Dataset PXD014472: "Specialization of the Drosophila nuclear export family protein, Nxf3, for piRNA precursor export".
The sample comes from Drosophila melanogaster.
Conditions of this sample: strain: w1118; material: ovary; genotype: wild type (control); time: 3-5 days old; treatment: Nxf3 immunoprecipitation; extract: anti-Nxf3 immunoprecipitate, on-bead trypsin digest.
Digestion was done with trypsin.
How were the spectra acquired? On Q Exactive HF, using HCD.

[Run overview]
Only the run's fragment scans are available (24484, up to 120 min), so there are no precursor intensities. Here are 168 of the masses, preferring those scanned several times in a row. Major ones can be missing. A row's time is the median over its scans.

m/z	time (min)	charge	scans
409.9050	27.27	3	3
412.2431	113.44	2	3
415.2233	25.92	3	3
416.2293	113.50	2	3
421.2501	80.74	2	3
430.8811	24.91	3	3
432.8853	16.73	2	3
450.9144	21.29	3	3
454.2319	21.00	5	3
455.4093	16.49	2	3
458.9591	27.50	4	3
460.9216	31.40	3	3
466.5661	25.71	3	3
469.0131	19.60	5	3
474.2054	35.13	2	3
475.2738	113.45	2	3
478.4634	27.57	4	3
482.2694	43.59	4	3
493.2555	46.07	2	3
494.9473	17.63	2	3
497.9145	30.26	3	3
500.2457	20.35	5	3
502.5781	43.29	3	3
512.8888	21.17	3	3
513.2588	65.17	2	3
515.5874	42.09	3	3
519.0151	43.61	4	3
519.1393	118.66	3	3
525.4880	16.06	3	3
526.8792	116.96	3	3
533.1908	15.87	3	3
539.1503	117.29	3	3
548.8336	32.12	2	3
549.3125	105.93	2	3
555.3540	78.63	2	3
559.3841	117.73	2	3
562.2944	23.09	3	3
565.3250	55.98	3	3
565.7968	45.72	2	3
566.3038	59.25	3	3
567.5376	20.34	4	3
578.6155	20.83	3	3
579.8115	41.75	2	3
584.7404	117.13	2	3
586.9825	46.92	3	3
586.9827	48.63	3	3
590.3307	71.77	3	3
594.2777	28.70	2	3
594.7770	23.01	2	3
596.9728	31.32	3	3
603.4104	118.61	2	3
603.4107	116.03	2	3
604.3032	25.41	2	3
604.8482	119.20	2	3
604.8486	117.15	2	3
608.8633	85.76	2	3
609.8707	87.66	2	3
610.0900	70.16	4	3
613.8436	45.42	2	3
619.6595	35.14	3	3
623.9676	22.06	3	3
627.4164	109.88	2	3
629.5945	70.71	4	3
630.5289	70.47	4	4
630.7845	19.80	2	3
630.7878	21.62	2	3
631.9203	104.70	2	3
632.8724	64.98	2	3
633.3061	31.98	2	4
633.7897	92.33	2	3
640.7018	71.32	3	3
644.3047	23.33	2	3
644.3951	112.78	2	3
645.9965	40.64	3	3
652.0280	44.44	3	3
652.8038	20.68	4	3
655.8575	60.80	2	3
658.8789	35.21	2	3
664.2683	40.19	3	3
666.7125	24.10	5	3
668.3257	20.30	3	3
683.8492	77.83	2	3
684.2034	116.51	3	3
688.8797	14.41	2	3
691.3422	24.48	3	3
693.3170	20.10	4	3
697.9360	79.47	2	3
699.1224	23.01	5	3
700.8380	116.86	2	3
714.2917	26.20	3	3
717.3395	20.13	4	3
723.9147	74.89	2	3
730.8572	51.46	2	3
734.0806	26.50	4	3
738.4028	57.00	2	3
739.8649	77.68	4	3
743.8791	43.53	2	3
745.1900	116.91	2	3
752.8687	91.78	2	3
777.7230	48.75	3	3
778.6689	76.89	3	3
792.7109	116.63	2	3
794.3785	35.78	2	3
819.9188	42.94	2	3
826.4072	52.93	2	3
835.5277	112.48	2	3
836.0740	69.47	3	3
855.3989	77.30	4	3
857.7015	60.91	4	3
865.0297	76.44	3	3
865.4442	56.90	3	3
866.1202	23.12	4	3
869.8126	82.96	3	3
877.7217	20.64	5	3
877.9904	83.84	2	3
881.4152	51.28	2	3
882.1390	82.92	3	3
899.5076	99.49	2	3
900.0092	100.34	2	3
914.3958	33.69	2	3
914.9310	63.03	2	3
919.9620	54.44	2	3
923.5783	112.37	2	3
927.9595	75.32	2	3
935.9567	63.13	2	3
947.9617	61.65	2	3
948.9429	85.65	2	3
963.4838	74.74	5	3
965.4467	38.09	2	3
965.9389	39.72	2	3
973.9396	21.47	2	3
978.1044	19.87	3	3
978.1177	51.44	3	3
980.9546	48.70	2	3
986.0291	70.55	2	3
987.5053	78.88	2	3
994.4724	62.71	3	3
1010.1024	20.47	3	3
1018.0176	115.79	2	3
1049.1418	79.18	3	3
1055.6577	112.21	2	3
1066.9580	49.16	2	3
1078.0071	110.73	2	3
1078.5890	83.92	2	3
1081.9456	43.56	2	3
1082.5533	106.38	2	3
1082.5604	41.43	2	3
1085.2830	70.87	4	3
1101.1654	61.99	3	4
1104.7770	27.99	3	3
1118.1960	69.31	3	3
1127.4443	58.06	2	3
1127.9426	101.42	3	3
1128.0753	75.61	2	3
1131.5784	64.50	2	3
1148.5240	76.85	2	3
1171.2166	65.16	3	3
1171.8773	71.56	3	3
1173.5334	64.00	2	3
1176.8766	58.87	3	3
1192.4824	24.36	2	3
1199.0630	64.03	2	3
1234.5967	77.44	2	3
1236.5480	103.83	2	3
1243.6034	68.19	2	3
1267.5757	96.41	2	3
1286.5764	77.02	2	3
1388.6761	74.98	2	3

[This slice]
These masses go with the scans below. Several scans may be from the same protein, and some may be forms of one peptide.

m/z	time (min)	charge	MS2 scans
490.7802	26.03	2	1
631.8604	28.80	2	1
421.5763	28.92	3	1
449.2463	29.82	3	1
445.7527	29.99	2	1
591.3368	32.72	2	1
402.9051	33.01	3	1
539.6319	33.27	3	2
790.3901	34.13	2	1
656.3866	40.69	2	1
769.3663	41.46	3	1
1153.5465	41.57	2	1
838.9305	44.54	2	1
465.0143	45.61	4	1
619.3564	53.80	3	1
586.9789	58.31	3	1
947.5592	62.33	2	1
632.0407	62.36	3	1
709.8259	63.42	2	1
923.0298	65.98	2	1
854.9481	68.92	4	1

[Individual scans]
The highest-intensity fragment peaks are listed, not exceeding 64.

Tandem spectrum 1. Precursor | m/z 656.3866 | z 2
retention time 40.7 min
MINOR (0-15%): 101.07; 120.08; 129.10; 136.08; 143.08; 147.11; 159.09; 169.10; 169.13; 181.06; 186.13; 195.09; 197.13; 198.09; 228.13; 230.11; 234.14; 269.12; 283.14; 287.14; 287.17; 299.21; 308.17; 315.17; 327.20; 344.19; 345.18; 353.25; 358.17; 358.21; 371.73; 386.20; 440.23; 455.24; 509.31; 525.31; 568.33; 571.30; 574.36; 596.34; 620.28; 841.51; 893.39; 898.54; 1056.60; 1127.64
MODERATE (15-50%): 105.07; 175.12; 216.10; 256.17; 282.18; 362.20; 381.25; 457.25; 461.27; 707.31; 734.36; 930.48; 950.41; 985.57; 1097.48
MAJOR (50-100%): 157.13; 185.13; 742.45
Explained peaks:
y7 742.45
a2 157.13
b2 185.13
b3 256.17
int QS 216.10
int PAL 282.18
y4 461.27
y3 362.20
y10 985.57
int VPAL 381.25
y1-H2O 129.10
int PA 169.10
y9 898.54
y12 1127.64
y3-NH3 345.18
y3-H2O 344.19
y5 574.36
Q immonium 101.07
int PALVQ 509.31
int VQS 315.17
y2 234.14
int VP-CO 169.13
int AAS 230.11
y11 1056.60
y7 2+ 371.73
int AA 143.08
int QS-H2O 198.09
int VP 197.13
int PALVQS 596.34
y8 841.51
a4 299.21
y1 147.11
b4 327.20
b2 isotope 186.13
int VQ 228.13
Assignment: AIAASGVPALVQSK, probability 0.99
Protein: Large ribosomal subunit protein uL4 (RpL4, P09180)

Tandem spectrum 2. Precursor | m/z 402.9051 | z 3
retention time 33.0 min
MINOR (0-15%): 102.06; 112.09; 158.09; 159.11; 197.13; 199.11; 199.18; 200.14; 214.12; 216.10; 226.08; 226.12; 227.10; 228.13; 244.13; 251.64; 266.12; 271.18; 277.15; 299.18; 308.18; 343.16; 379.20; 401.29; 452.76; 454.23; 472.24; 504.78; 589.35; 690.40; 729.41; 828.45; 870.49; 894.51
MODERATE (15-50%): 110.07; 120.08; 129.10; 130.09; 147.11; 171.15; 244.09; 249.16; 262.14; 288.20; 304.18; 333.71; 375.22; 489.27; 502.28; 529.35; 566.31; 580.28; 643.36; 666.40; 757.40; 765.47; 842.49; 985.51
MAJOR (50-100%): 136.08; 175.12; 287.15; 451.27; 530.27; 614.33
Explained peaks:
y1 175.12
a2 171.15
y5 666.40
H immonium 110.07
y4 529.35
y5 2+ 333.71
y2 288.20
y6 765.47
int VNE 343.16
y3 401.29
y2-NH3 271.18
y8 2+ 504.78
y1-NH3 158.09
R-NH3 immonium 112.09
E immonium 102.06
y7 894.51
Assignment: VVNEVHQLLR, probability 0.99
Protein: Large ribosomal subunit protein uL4 (RpL4, P09180)

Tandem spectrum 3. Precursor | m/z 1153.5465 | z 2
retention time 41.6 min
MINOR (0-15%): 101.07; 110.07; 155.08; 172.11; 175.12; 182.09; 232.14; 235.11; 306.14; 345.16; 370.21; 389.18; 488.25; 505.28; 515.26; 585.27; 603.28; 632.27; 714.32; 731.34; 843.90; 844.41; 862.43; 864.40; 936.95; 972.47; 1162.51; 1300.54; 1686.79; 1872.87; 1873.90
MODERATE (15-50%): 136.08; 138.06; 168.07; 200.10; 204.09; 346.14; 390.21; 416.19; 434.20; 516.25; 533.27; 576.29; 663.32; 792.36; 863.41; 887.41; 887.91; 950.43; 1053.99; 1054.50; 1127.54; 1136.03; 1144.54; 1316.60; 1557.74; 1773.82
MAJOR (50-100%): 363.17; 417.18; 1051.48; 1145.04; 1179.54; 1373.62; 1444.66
Explained peaks:
precursor-NH3 2+ 1145.04
y13 1373.62
y14 1444.66
b3 363.17
b4-NH3 417.18
y11 1179.54
y10 1051.48
y6 663.32
y17 1773.82
precursor-H2O 2+ 1144.54
b4 434.20
y12 1316.60
b3-NH3 346.14
b5-NH3 516.25
b2 200.10
Y immonium 136.08
y4 390.21
y9 950.43
y15 1557.74
b4-H2O 416.19
y17 2+ isotope 887.91
y20 2+ isotope 1054.50
y17 2+ 887.41
y8 863.41
y5 576.29
y7 792.36
b5 533.27
y20 2+ 1053.99
a2 172.11
y2 232.14
int AYA 306.14
y1 175.12
y11-NH3 1162.51
y19 2+ 972.47
y14-NH3 2+ 714.32
b7-H2O 731.34
y18 2+ 936.95
y16 1686.79
int AY 235.11
b2-H2O 182.09
y18 1872.87
a1 101.07
a5 505.28
b5-H2O 515.26
H immonium 110.07
b3-H2O 345.16
y16 2+ 843.90
b8 862.43
b6-NH3 603.28
Assignment: QAYAVSELAGHQTSAESWGTGR, probability 0.99
Protein: Large ribosomal subunit protein uL4 (RpL4, P09180)

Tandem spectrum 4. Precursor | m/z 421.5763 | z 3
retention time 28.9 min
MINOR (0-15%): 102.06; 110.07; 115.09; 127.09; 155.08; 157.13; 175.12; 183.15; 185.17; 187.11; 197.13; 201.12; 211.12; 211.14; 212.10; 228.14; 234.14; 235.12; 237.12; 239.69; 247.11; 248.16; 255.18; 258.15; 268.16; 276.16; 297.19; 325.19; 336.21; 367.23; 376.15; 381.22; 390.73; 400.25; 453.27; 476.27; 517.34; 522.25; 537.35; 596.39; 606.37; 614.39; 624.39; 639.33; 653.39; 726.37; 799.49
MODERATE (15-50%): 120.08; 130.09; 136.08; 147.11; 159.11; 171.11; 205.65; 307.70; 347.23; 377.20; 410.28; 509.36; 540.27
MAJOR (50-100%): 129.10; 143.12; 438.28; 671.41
Explained peaks:
y1-H2O 129.10
b4 438.28
Y immonium 136.08
y1 147.11
y4 540.27
a5 509.36
y1-NH3 130.09
y3 377.20
b6-H2O 606.37
b2-NH3 211.12
b5 537.35
y2-H2O 258.15
y6 726.37
y2 276.16
b6 624.39
b2 228.14
E immonium 102.06
a6 596.39
y4-H2O 522.25
y5 639.33
Assignment: ARPLVSVYTEK, probability 0.99
Protein: Large ribosomal subunit protein uL4 (RpL4, P09180)

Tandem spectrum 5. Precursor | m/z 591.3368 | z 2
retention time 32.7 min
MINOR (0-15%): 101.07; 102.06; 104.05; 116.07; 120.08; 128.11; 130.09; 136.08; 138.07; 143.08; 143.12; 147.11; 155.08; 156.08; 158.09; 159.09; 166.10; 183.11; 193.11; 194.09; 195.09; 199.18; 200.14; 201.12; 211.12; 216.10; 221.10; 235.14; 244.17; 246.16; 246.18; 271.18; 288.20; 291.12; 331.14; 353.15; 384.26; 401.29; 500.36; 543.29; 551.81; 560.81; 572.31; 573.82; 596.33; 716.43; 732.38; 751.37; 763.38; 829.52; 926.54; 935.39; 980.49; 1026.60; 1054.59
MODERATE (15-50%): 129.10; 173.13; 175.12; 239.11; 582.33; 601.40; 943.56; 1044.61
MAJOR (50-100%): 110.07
Explained peaks:
H immonium 110.07
y8 943.56
y9 1044.61
precursor-H2O 2+ 582.33
b2 239.11
y1 175.12
y5 601.40
int TV-CO 173.13
y6 716.43
int TV 201.12
y7 829.52
a2 211.12
int TN 216.10
y1-NH3 158.09
y2-NH3 271.18
y8-NH3 926.54
b2-H2O 221.10
y3 401.29
y9-H2O 1026.60
y4 500.36
b3 353.15
y3-NH3 384.26
y2 288.20
b7-H2O 763.38
int TV-H2O 183.11
Assignment: HTNIDTVIIR, probability 0.99
Protein: Isocitric dehydrogenase subunit beta (Idh3b, Q9VD58)

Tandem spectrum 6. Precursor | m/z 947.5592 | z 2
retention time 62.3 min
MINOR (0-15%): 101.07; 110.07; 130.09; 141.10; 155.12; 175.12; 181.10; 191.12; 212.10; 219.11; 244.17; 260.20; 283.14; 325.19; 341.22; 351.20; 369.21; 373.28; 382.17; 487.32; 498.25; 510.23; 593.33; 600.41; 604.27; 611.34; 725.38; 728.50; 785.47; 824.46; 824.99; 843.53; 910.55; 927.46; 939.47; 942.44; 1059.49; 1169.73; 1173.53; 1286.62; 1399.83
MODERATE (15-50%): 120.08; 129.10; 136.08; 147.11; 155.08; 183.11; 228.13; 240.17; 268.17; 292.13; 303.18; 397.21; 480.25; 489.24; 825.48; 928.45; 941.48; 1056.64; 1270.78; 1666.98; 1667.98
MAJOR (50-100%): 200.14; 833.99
Explained peaks:
a2 200.14
y15 2+ 833.99
int PGIE 397.21
b2 228.13
int IPG 268.17
y1-H2O 129.10
y9 1056.64
y15 isotope 1667.98
y1 147.11
y15-NH3 2+ 825.48
y11 1270.78
y15 1666.98
y2 260.20
y7 843.53
y6 728.50
y12 1399.83
int PGIET 498.25
y10 1169.73
y4 487.32
y15-H2O 2+ 824.99
y1-NH3 130.09
int LNL 341.22
y3 373.28
b7 725.38
b3 325.19
int PGIETI 611.34
y5 600.41
y14 2+ 785.47
Assignment: NIPGIETINVDKLNLLK, probability 0.99
Protein: Large ribosomal subunit protein uL4 (RpL4, P09180)

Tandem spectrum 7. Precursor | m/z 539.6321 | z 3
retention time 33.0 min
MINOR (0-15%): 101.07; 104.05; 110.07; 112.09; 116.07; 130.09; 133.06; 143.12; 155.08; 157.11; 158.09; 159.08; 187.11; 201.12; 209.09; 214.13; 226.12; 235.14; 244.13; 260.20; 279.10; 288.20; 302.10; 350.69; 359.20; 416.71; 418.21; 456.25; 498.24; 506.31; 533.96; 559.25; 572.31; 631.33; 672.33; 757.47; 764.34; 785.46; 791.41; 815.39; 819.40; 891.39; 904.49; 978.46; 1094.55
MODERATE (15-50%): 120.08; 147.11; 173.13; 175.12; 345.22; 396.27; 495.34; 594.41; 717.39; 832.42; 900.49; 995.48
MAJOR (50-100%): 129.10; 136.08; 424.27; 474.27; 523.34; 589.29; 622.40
Explained peaks:
b5 523.34
Y immonium 136.08
b4 424.27
y5 589.29
b6 622.40
y4 474.27
y7 832.42
a6 594.41
y8 995.48
a5 495.34
y6 717.39
y1 175.12
y3 345.22
b8 900.49
a4 396.27
y8 2+ 498.24
y6 2+ 359.20
y9 1094.55
b7 785.46
a7 757.47
y7 2+ 416.71
int DK 244.13
y2 288.20
y6-NH3 2+ 350.69
b2 214.13
y1-NH3 158.09
y1-H2O 157.11
y4-H2O 456.25
precursor-NH3 3+ 533.96
int GP 155.08
b5-NH3 506.31
b10 2+ 572.31
int DEG 302.10
R-NH3 immonium 112.09
y7-NH3 815.39
int YD 279.10
y8-NH3 978.46
Assignment: RGPLVVYDKDEGLR, probability 0.99
Protein: Large ribosomal subunit protein uL4 (RpL4, P09180)

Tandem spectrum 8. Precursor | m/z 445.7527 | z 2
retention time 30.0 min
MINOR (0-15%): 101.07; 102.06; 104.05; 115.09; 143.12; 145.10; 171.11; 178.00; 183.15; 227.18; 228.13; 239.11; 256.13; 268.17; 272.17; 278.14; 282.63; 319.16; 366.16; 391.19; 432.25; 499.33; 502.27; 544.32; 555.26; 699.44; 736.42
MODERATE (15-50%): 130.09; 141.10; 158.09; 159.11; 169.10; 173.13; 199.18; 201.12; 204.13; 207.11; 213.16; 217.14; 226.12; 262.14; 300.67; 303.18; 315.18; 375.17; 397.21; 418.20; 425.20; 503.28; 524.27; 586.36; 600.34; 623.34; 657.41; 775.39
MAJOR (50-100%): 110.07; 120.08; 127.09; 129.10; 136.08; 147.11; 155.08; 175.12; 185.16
Explained peaks:
y1-H2O 129.10
Y immonium 136.08
b2 155.08
a2 127.09
y1 147.11
y1-NH3 130.09
y3 425.20
y2 262.14
y4 524.27
y5 623.34
b3 268.17
y6 736.42
Assignment: GPLVVYDK, probability 0.99
Protein: Large ribosomal subunit protein uL4 (RpL4, P09180)

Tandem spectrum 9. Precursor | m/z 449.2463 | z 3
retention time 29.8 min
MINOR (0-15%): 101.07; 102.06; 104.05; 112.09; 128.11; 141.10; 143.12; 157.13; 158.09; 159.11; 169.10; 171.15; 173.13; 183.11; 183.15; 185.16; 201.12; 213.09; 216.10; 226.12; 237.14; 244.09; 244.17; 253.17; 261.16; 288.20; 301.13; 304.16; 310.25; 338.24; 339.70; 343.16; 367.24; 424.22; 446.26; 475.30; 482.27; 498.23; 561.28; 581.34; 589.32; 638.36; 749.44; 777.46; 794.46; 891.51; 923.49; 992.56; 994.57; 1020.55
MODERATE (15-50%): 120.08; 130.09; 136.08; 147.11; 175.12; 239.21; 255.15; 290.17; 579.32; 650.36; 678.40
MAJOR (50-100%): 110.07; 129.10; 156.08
Explained peaks:
y1 156.08
H immonium 110.07
int PIRPD 579.32
y2 255.15
b6 650.36
int PIRPDV 678.40
a2 141.10
E immonium 102.06
y4 498.23
y10 2+ 589.32
b7 749.44
b2 169.10
int IRPD 482.27
int VNE 343.16
R-NH3 immonium 112.09
y2-H2O 237.14
int PIR 367.24
Assignment: APIRPDVVNEVH, probability 0.99
Protein: Large ribosomal subunit protein uL4 (RpL4, P09180)

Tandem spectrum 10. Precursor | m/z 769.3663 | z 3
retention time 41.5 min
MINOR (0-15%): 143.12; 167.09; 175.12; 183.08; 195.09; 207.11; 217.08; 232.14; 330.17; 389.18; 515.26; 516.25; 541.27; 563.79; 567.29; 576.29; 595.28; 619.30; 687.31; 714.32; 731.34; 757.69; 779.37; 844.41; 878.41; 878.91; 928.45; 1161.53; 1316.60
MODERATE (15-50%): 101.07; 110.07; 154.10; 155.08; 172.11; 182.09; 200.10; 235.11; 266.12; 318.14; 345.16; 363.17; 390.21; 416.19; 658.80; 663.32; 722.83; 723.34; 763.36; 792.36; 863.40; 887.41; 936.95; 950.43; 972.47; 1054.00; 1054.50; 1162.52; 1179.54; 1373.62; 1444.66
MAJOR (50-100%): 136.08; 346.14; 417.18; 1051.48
The same neutral mass as scan 3, at another charge and at about the same time. The peaks in common include that scan's y11, y12, y13, y14, y17 2+, y18 2+, y19 2+ and y20 2+.
Explained peaks:
Y immonium 136.08
b3-NH3 346.14
y10 1051.48
b4-NH3 417.18
a2 172.11
y17 2+ 887.41
b2-H2O 182.09
y11 1179.54
H immonium 110.07
y9 950.43
b2 200.10
y6 663.32
y20 2+ isotope 1054.50
b3 363.17
y19 2+ 972.47
y13 1373.62
y4 390.21
y18 2+ 936.95
int AY 235.11
b4-H2O 416.19
y20 2+ 1054.00
y14 2+ isotope 723.34
a1 101.07
y12 2+ 658.80
y8 863.40
precursor-H2O 3+ 763.36
int HQ 266.12
b3-H2O 345.16
y14 2+ 722.83
y7 792.36
y11-NH3 1162.52
y14 1444.66
y5 576.29
y15 2+ 779.37
y13 2+ 687.31
int GH 195.09
int AY-CO 207.11
int SE 217.08
y12 1316.60
y17-NH3 2+ 878.91
int SEL 330.17
b2-NH3 183.08
b7-H2O 731.34
y1 175.12
b5-NH3 516.25
b5-H2O 515.26
int GH-CO 167.09
b12-H2O 2+ 619.30
y17-H2O 2+ 878.41
y11-H2O 1161.53
y14-NH3 2+ 714.32
y2 232.14
Assignment: QAYAVSELAGHQTSAESWGTGR, probability 0.99
Protein: Large ribosomal subunit protein uL4 (RpL4, P09180)

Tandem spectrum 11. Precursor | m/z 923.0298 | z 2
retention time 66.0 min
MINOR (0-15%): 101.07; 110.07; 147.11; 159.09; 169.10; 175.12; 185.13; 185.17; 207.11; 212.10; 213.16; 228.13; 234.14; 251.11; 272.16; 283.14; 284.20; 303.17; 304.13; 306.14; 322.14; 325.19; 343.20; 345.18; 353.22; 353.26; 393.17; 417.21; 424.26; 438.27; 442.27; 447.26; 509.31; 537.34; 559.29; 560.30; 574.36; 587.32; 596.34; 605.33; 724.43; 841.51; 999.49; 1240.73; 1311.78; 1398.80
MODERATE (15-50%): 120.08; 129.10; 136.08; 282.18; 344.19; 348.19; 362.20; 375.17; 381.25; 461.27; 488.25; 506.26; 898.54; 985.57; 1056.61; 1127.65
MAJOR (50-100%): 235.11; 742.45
Against scan 1, the neutral mass is about 533.29 Da heavier. The peaks in common include that scan's y4, y5, y7, y8, y9, y10, y11 and y12.
Explained peaks:
y7 742.45
b2 235.11
b3 348.19
y12 1127.65
Y immonium 136.08
y4 461.27
int PAL 282.18
y3 362.20
y11 1056.61
y10 985.57
y9 898.54
y1-H2O 129.10
y3-H2O 344.19
int VPAL 381.25
y3-NH3 345.18
y2 234.14
b6 605.33
a2 207.11
int PALVQ 509.31
int PA 169.10
y5 574.36
y15 1398.80
y13 1240.73
int GVPA 325.19
int LV-CO 185.17
Q immonium 101.07
int PALVQS 596.34
y1 147.11
y8 841.51
int AL 185.13
b6-H2O 587.32
int SAIA 343.20
b4 447.26
int SAI 272.16
int VQ 228.13
int LV 213.16
int ALV 284.20
y14 1311.78
y7-H2O 724.43
Assignment: YALVSAIAASGVPALVQSK, probability 0.99
Protein: Large ribosomal subunit protein uL4 (RpL4, P09180)

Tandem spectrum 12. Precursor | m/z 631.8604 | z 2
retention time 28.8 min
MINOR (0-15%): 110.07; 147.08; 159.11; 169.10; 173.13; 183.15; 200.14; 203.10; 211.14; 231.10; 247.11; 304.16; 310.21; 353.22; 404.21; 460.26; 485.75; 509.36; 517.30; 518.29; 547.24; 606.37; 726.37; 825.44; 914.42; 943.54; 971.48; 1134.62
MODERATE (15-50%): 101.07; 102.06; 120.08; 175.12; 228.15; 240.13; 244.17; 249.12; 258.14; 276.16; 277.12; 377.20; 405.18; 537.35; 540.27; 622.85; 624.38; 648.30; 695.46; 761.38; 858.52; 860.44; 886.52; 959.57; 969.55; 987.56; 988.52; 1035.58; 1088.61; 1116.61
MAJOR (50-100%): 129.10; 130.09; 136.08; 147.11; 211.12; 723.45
Same neutral mass as scan 4, in a different charge state and at about the same time. Shared peaks include that scan's b2, b5, b6, y1, y2, y3, y4 and y6.
Explained peaks:
Y immonium 136.08
y1-H2O 129.10
y1 147.11
b7 723.45
b2-NH3 211.12
y1-NH3 130.09
y2-H2O 258.14
b8 886.52
y3 377.20
b10 1116.61
a7 695.46
a8 858.52
b2 228.15
b6 624.38
y2 276.16
a10 1088.61
E immonium 102.06
b9 987.56
y4 540.27
a9 959.57
y9 1035.58
precursor-H2O 2+ 622.85
b9-H2O 969.55
b5 537.35
b6-H2O 606.37
int PL-CO 183.15
int PL 211.14
y6 726.37
a5 509.36
int TE 231.10
int TE-CO 203.10
b7-H2O 2+ 353.22
y7 825.44
y9 2+ 518.29
int PLV 310.21
y7-H2O 2+ 404.21
Assignment: ARPLVSVYTEK, probability 0.99
Protein: Large ribosomal subunit protein uL4 (RpL4, P09180)

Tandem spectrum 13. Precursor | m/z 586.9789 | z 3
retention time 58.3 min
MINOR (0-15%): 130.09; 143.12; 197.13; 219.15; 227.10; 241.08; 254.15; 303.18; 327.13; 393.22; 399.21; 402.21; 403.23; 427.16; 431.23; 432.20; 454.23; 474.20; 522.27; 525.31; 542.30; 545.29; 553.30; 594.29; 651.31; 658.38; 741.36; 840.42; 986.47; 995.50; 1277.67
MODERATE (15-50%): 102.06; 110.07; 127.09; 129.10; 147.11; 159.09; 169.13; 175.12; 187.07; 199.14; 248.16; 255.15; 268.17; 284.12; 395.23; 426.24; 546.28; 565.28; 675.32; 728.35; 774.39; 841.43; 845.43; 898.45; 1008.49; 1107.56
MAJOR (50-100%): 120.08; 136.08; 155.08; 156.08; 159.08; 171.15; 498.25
Explained peaks:
a2 171.15
F immonium 120.08
Y immonium 136.08
y8 1008.49
H immonium 110.07
y1 175.12
y7 845.43
y9 1107.56
y5 675.32
E immonium 102.06
y4 546.28
int GPE 284.12
b2 199.14
y6 774.39
y3 399.21
int VGP 254.15
y11 1277.67
Assignment: VVGPEGLVYAVEFSHR, probability 0.99
Protein: rRNA 2'-O-methyltransferase fibrillarin (Fib, Q9W1V3)

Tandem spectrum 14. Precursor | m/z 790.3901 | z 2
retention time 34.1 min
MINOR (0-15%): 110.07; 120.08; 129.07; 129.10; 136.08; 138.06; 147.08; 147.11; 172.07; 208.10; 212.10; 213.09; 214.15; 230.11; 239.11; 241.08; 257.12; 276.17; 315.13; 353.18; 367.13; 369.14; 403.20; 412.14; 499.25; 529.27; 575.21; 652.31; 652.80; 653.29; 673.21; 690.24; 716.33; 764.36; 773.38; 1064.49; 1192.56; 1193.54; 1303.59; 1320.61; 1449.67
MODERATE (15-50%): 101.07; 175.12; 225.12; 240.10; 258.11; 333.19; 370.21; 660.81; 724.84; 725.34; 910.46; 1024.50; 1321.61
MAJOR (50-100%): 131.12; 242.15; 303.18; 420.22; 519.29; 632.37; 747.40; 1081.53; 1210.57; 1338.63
Explained peaks:
y10 1081.53
b2 242.15
y12 1338.63
y4 420.22
y11 1210.57
y6 632.37
y5 519.29
y7 747.40
y12-NH3 1321.61
y8 910.46
b2-NH3 225.12
Q immonium 101.07
y12-H2O 2+ 660.81
y1 175.12
int QE-H2O 240.10
b3 370.21
int QE 258.11
y13-H2O 2+ isotope 725.34
y3 333.19
y9 1024.50
y13-H2O 2+ 724.84
Y immonium 136.08
y12-H2O 1320.61
int QQ 257.12
y11-H2O 1192.56
y13-NH3 1449.67
int QE-CO 230.11
a2 214.15
b3-NH3 353.18
y11-NH3 1193.54
b4 499.25
b6-H2O 652.31
y10-NH3 1064.49
y4-NH3 403.20
int QEG 315.13
b6-NH3 653.29
int GN 172.07
y2 276.17
Assignment: LQQEGNYDIVSGTR, probability 0.99
Protein: Dolichol-phosphate mannosyltransferase subunit 1 (Dpm1, Q9VIU7)

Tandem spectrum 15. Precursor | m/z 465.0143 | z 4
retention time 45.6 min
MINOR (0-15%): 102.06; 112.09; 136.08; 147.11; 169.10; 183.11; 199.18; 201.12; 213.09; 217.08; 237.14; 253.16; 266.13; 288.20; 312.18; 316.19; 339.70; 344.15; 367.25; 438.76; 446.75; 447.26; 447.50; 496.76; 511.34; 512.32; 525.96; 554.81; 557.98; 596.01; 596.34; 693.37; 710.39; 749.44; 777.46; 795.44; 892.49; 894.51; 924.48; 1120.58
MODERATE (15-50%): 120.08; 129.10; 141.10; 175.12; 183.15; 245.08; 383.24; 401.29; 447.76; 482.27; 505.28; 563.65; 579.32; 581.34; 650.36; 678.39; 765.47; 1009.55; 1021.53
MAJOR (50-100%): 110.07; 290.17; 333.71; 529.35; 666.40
Compared with scan 9, the neutral mass is about 511.31 Da heavier. Recurring here: scan 9's b2, b6 and b7. Shifted by that mass: scan 9's y4 to 1009.55 (y8 here).
Explained peaks:
H immonium 110.07
y4 529.35
y5 2+ 333.71
y5 666.40
y1 175.12
int PIRPD 579.32
int PIRPDV 678.39
y8 2+ 505.28
y3 401.29
y14 3+ 563.65
a2 141.10
y8 1009.55
y6 2+ 383.24
y7 2+ 447.76
b9 2+ 482.27
int N[+0.9840]E 245.08
b6 650.36
y6 765.47
y15 3+ isotope 596.34
y15 4+ 447.26
y2 288.20
y9 2+ 554.81
int VH 237.14
y4-NH3 512.32
y15 3+ 596.01
b2 169.10
y7-H2O 2+ 438.76
y4-H2O 511.34
int N[+0.9840]E-CO 217.08
y15 4+ isotope 447.50
int PD 213.09
y13 3+ 525.96
int PIR 367.25
y8-NH3 2+ 496.76
E immonium 102.06
int HQ 266.13
b7 749.44
R-NH3 immonium 112.09
int VN[+0.9840]E 344.15
y12 2+ 710.39
Assignment: APIRPDVVN[+0.9840]EVHQLLR, probability 0.99
Protein: Large ribosomal subunit protein uL4 (RpL4, P09180)

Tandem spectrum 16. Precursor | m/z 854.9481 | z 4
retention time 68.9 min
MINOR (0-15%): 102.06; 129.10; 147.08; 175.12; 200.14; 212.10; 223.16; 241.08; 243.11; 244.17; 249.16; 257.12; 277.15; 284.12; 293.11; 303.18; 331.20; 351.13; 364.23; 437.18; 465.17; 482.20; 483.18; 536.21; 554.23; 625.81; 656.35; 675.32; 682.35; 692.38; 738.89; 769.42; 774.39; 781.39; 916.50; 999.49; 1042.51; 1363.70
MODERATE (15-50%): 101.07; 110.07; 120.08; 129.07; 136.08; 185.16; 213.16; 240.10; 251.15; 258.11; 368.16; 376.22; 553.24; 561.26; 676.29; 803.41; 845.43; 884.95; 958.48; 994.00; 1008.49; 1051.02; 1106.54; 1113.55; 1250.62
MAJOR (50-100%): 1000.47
Relative to scan 13, this peptide measures about 1657.85 Da heavier. The peaks in common include scan 13's y1, y5, y6, y7 and y8.
Explained peaks:
Y immonium 136.08
b2 213.16
y8 1008.49
H immonium 110.07
F immonium 120.08
a2 185.16
b3 376.22
y7 845.43
E immonium 102.06
y1 175.12
y6 774.39
y5 675.32
int GPE 284.12
Assignment: VLYLGAASGTTVSHVSDVVGPEGLVYAVEFSHR, probability 0.60
Protein: rRNA 2'-O-methyltransferase fibrillarin (Fib, Q9W1V3), if the peptide is right

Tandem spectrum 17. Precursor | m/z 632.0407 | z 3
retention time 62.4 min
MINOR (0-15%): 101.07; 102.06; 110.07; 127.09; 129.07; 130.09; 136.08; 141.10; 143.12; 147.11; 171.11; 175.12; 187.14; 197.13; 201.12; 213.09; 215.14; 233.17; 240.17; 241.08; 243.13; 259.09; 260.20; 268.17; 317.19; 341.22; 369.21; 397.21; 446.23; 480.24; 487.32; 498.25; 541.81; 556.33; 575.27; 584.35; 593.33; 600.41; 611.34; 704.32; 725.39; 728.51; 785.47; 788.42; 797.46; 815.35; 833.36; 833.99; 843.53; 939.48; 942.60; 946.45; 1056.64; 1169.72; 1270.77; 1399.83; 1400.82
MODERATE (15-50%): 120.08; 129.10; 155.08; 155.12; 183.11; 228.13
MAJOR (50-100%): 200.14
The same neutral mass as scan 6, at another charge and at about the same time. Shared peaks include that scan's y6, y7, y9, y10, y11, y12, y14 2+ and y15 2+.
Explained peaks:
a2 200.14
int PG 155.08
b2 228.13
y1-H2O 129.10
E immonium 102.06
int PGIE 397.21
y1 147.11
y9 1056.64
int IPG 268.17
y15 2+ 833.99
y7 843.53
y2 260.20
y15 3+ 556.33
y1-NH3 130.09
int PGIET 498.25
int TI 215.14
y14 2+ 785.47
y3 2+ 187.14
y6 728.51
int IE 243.13
int GI-CO 143.12
y11 1270.77
y4 487.32
y5 600.41
int GI 171.11
y8 942.60
y10 1169.72
int PGIETI 611.34
int LNL 341.22
int TI-H2O 197.13
y12 1399.83
int PG-CO 127.09
b7 725.39
Assignment: NIPGIETINVDKLNLLK, probability 0.99
Protein: Large ribosomal subunit protein uL4 (RpL4, P09180)
Likely co-fragmented peptide: KKLELNIQDLEEQLEEEEAAR (4+, m/z 632.58): y1 175.12, y3 317.19, y4 446.23, y6 704.32, y7 833.36, y8 946.45

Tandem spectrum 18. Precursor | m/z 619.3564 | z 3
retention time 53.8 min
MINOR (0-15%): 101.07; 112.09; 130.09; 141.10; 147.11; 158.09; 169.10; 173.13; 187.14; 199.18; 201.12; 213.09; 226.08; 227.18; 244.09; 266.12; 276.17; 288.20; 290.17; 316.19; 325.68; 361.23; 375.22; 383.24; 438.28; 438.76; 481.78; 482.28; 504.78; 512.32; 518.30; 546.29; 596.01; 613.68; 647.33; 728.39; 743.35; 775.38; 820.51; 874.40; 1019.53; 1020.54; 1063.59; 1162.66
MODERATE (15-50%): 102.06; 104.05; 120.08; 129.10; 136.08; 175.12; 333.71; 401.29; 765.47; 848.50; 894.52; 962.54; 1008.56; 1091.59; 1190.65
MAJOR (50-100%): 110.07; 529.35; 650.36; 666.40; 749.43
Compared with scan 15, the neutral mass is about 0.98 Da lighter. The peaks in common include scan 15's y1, y2, y3, y4, y5, y5 2+, y6 and y6 2+. Shifted by that mass, divided by the ion's charge: scan 15's b9 2+ to 481.78, y8 to 1008.56, y8 2+ to 504.78.
Explained peaks:
y5 666.40
H immonium 110.07
y4 529.35
b7 749.43
b6 650.36
y5 2+ 333.71
y1 175.12
b10 1091.59
b8 848.50
y8 1008.56
y6 765.47
b9 962.54
y3 401.29
E immonium 102.06
b11 1190.65
y7 894.52
a10 1063.59
precursor-NH3 3+ 613.68
a2 141.10
int HQ 266.12
int LL-CO 199.18
int NE 244.09
Q immonium 101.07
b10 2+ 546.29
int PD 213.09
int IRPD 482.28
b6 2+ 325.68
b2 169.10
a11 1162.66
b9 2+ 481.78
y6 2+ 383.24
y2 288.20
b13 2+ 728.39
b7 2+ 375.22
b4 438.28
y4-NH3 512.32
y1-NH3 158.09
int NE-H2O 226.08
R-NH3 immonium 112.09
a8 820.51
int LL 227.18
y8 2+ 504.78
y7-H2O 2+ 438.76
Assignment: APIRPDVVNEVHQLLR, probability 0.99
Protein: Large ribosomal subunit protein uL4 (RpL4, P09180)

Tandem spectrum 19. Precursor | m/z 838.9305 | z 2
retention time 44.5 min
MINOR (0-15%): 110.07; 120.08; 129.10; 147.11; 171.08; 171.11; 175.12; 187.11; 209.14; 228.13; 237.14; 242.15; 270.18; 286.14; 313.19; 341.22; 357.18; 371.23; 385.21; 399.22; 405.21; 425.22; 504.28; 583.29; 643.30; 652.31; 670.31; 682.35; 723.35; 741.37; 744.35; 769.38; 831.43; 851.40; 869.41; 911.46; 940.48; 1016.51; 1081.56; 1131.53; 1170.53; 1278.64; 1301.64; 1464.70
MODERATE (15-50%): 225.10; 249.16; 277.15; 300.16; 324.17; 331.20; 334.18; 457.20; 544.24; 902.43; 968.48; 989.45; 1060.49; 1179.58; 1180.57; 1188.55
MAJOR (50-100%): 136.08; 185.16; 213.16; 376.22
Explained peaks:
Y immonium 136.08
b2 213.16
a2 185.16
b3 376.22
int LY-CO 249.16
y13 1188.55
y5 544.24
int LY 277.15
int VSH 324.17
y4 457.20
y10 989.45
y11 1060.49
int SH 225.10
int YLG 334.18
y14 1301.64
int HV 237.14
int LGA 242.15
H immonium 110.07
y12 1131.53
int VS 187.11
y13-H2O 1170.53
y6 643.30
int LG 171.11
y7 744.35
int LGAA 313.19
y15 1464.70
int HV-CO 209.14
Assignment: VLYLGAASGTTVSHVSD, probability 0.99
Protein: rRNA 2'-O-methyltransferase fibrillarin (Fib, Q9W1V3)

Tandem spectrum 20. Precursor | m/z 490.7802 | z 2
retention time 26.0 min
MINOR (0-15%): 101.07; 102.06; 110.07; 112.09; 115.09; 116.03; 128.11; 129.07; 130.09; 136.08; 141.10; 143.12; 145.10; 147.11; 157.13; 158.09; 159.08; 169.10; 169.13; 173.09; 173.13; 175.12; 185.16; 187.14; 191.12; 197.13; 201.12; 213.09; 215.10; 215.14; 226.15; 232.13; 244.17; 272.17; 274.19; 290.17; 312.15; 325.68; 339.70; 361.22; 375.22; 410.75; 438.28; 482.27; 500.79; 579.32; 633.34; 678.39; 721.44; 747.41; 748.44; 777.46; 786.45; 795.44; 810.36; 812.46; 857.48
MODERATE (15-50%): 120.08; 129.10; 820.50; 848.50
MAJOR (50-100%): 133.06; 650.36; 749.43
Compared with scan 9, this peptide measures about 365.17 Da lighter. Recurring here: that scan's b2, b6 and b7. Shifted by that mass: scan 9's y4 to 133.06 (y1 here).
Explained peaks:
y1 133.06
b6 650.36
b7 749.43
b8 848.50
a8 820.50
b4 438.28
a2 141.10
b6 2+ 325.68
y2 232.13
b2 169.10
int PIRPDV 678.39
a7 721.44
int PIRPD 579.32
int PD 213.09
y2-NH3 215.10
y7 812.46
y7-NH3 795.44
b7 2+ 375.22
precursor-NH3 2+ 482.27
y1-NH3 116.03
R-NH3 immonium 112.09
b6-NH3 633.34
int PDV 312.15
Assignment: APIRPDVVN, probability 0.98
Protein: Large ribosomal subunit protein uL4 (RpL4, P09180)

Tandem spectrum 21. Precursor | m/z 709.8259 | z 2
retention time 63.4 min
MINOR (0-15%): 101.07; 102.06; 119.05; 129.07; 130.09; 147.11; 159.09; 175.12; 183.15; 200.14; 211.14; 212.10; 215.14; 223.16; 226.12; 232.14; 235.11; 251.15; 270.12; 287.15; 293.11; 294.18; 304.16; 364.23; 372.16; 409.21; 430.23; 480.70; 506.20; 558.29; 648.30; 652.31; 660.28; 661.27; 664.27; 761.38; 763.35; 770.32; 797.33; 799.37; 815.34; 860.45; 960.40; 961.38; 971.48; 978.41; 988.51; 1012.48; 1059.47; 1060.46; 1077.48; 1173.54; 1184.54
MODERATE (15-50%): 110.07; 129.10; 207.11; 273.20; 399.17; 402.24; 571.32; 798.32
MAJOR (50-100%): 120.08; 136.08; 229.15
Explained peaks:
Y immonium 136.08
F immonium 120.08
y1-H2O 129.10
a2 207.11
b2 235.11
y6 799.37
y2 294.18
y5 652.31
y1 147.11
y11 1184.54
W immonium 159.09
y9 1012.48
y1-NH3 130.09
y3 409.21
int FGWD 506.20
Assignment: YAGN[+0.9840]GGVFGWDFK, probability 0.80
Protein: Dolichol-phosphate mannosyltransferase subunit 1 (Dpm1, Q9VIU7), if the peptide is right

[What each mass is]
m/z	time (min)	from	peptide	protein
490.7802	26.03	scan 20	APIRPDVVN	RpL4
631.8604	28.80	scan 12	ARPLVSVYTEK	RpL4
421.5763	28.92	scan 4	ARPLVSVYTEK	RpL4
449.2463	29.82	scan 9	APIRPDVVNEVH	RpL4
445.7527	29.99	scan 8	GPLVVYDK	RpL4
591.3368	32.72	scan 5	HTNIDTVIIR	Idh3b
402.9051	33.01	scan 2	VVNEVHQLLR	RpL4
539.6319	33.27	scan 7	RGPLVVYDKDEGLR	RpL4
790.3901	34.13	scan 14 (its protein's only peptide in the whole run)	LQQEGNYDIVSGTR	Dpm1 (rests on one peptide)
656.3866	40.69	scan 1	AIAASGVPALVQSK	RpL4
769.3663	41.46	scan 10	QAYAVSELAGHQTSAESWGTGR	RpL4
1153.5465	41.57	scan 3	QAYAVSELAGHQTSAESWGTGR	RpL4
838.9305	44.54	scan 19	VLYLGAASGTTVSHVSD	Fib
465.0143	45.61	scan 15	APIRPDVVN[+0.9840]EVHQLLR	RpL4
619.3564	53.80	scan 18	APIRPDVVNEVHQLLR	RpL4
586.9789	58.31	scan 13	VVGPEGLVYAVEFSHR	Fib
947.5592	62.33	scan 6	NIPGIETINVDKLNLLK	RpL4
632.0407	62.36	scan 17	NIPGIETINVDKLNLLK	RpL4
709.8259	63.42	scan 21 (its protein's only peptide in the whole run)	YAGN[+0.9840]GGVFGWDFK (uncertain)	Dpm1, if the peptide is right (rests on one peptide)
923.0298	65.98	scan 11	YALVSAIAASGVPALVQSK	RpL4
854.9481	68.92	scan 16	VLYLGAASGTTVSHVSDVVGPEGLVYAVEFSHR (uncertain)	Fib, if the peptide is right

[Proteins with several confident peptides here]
- Scans 1, 2, 3, 4, 6, 7, 8, 9, 10, 11, 12, 15, 17, 18 and 20: 11 peptides of Large ribosomal subunit protein uL4 (RpL4, P09180). These scans cover residues 6-16, 33-48, 53-74, 125-143, 208-221 and 226-242 of its 401 residues.
- Scans 13 and 19: 2 peptides of rRNA 2'-O-methyltransferase fibrillarin (Fib, Q9W1V3). These scans cover residues 188-220 of its 344 residues. Scan 16 may belong here too.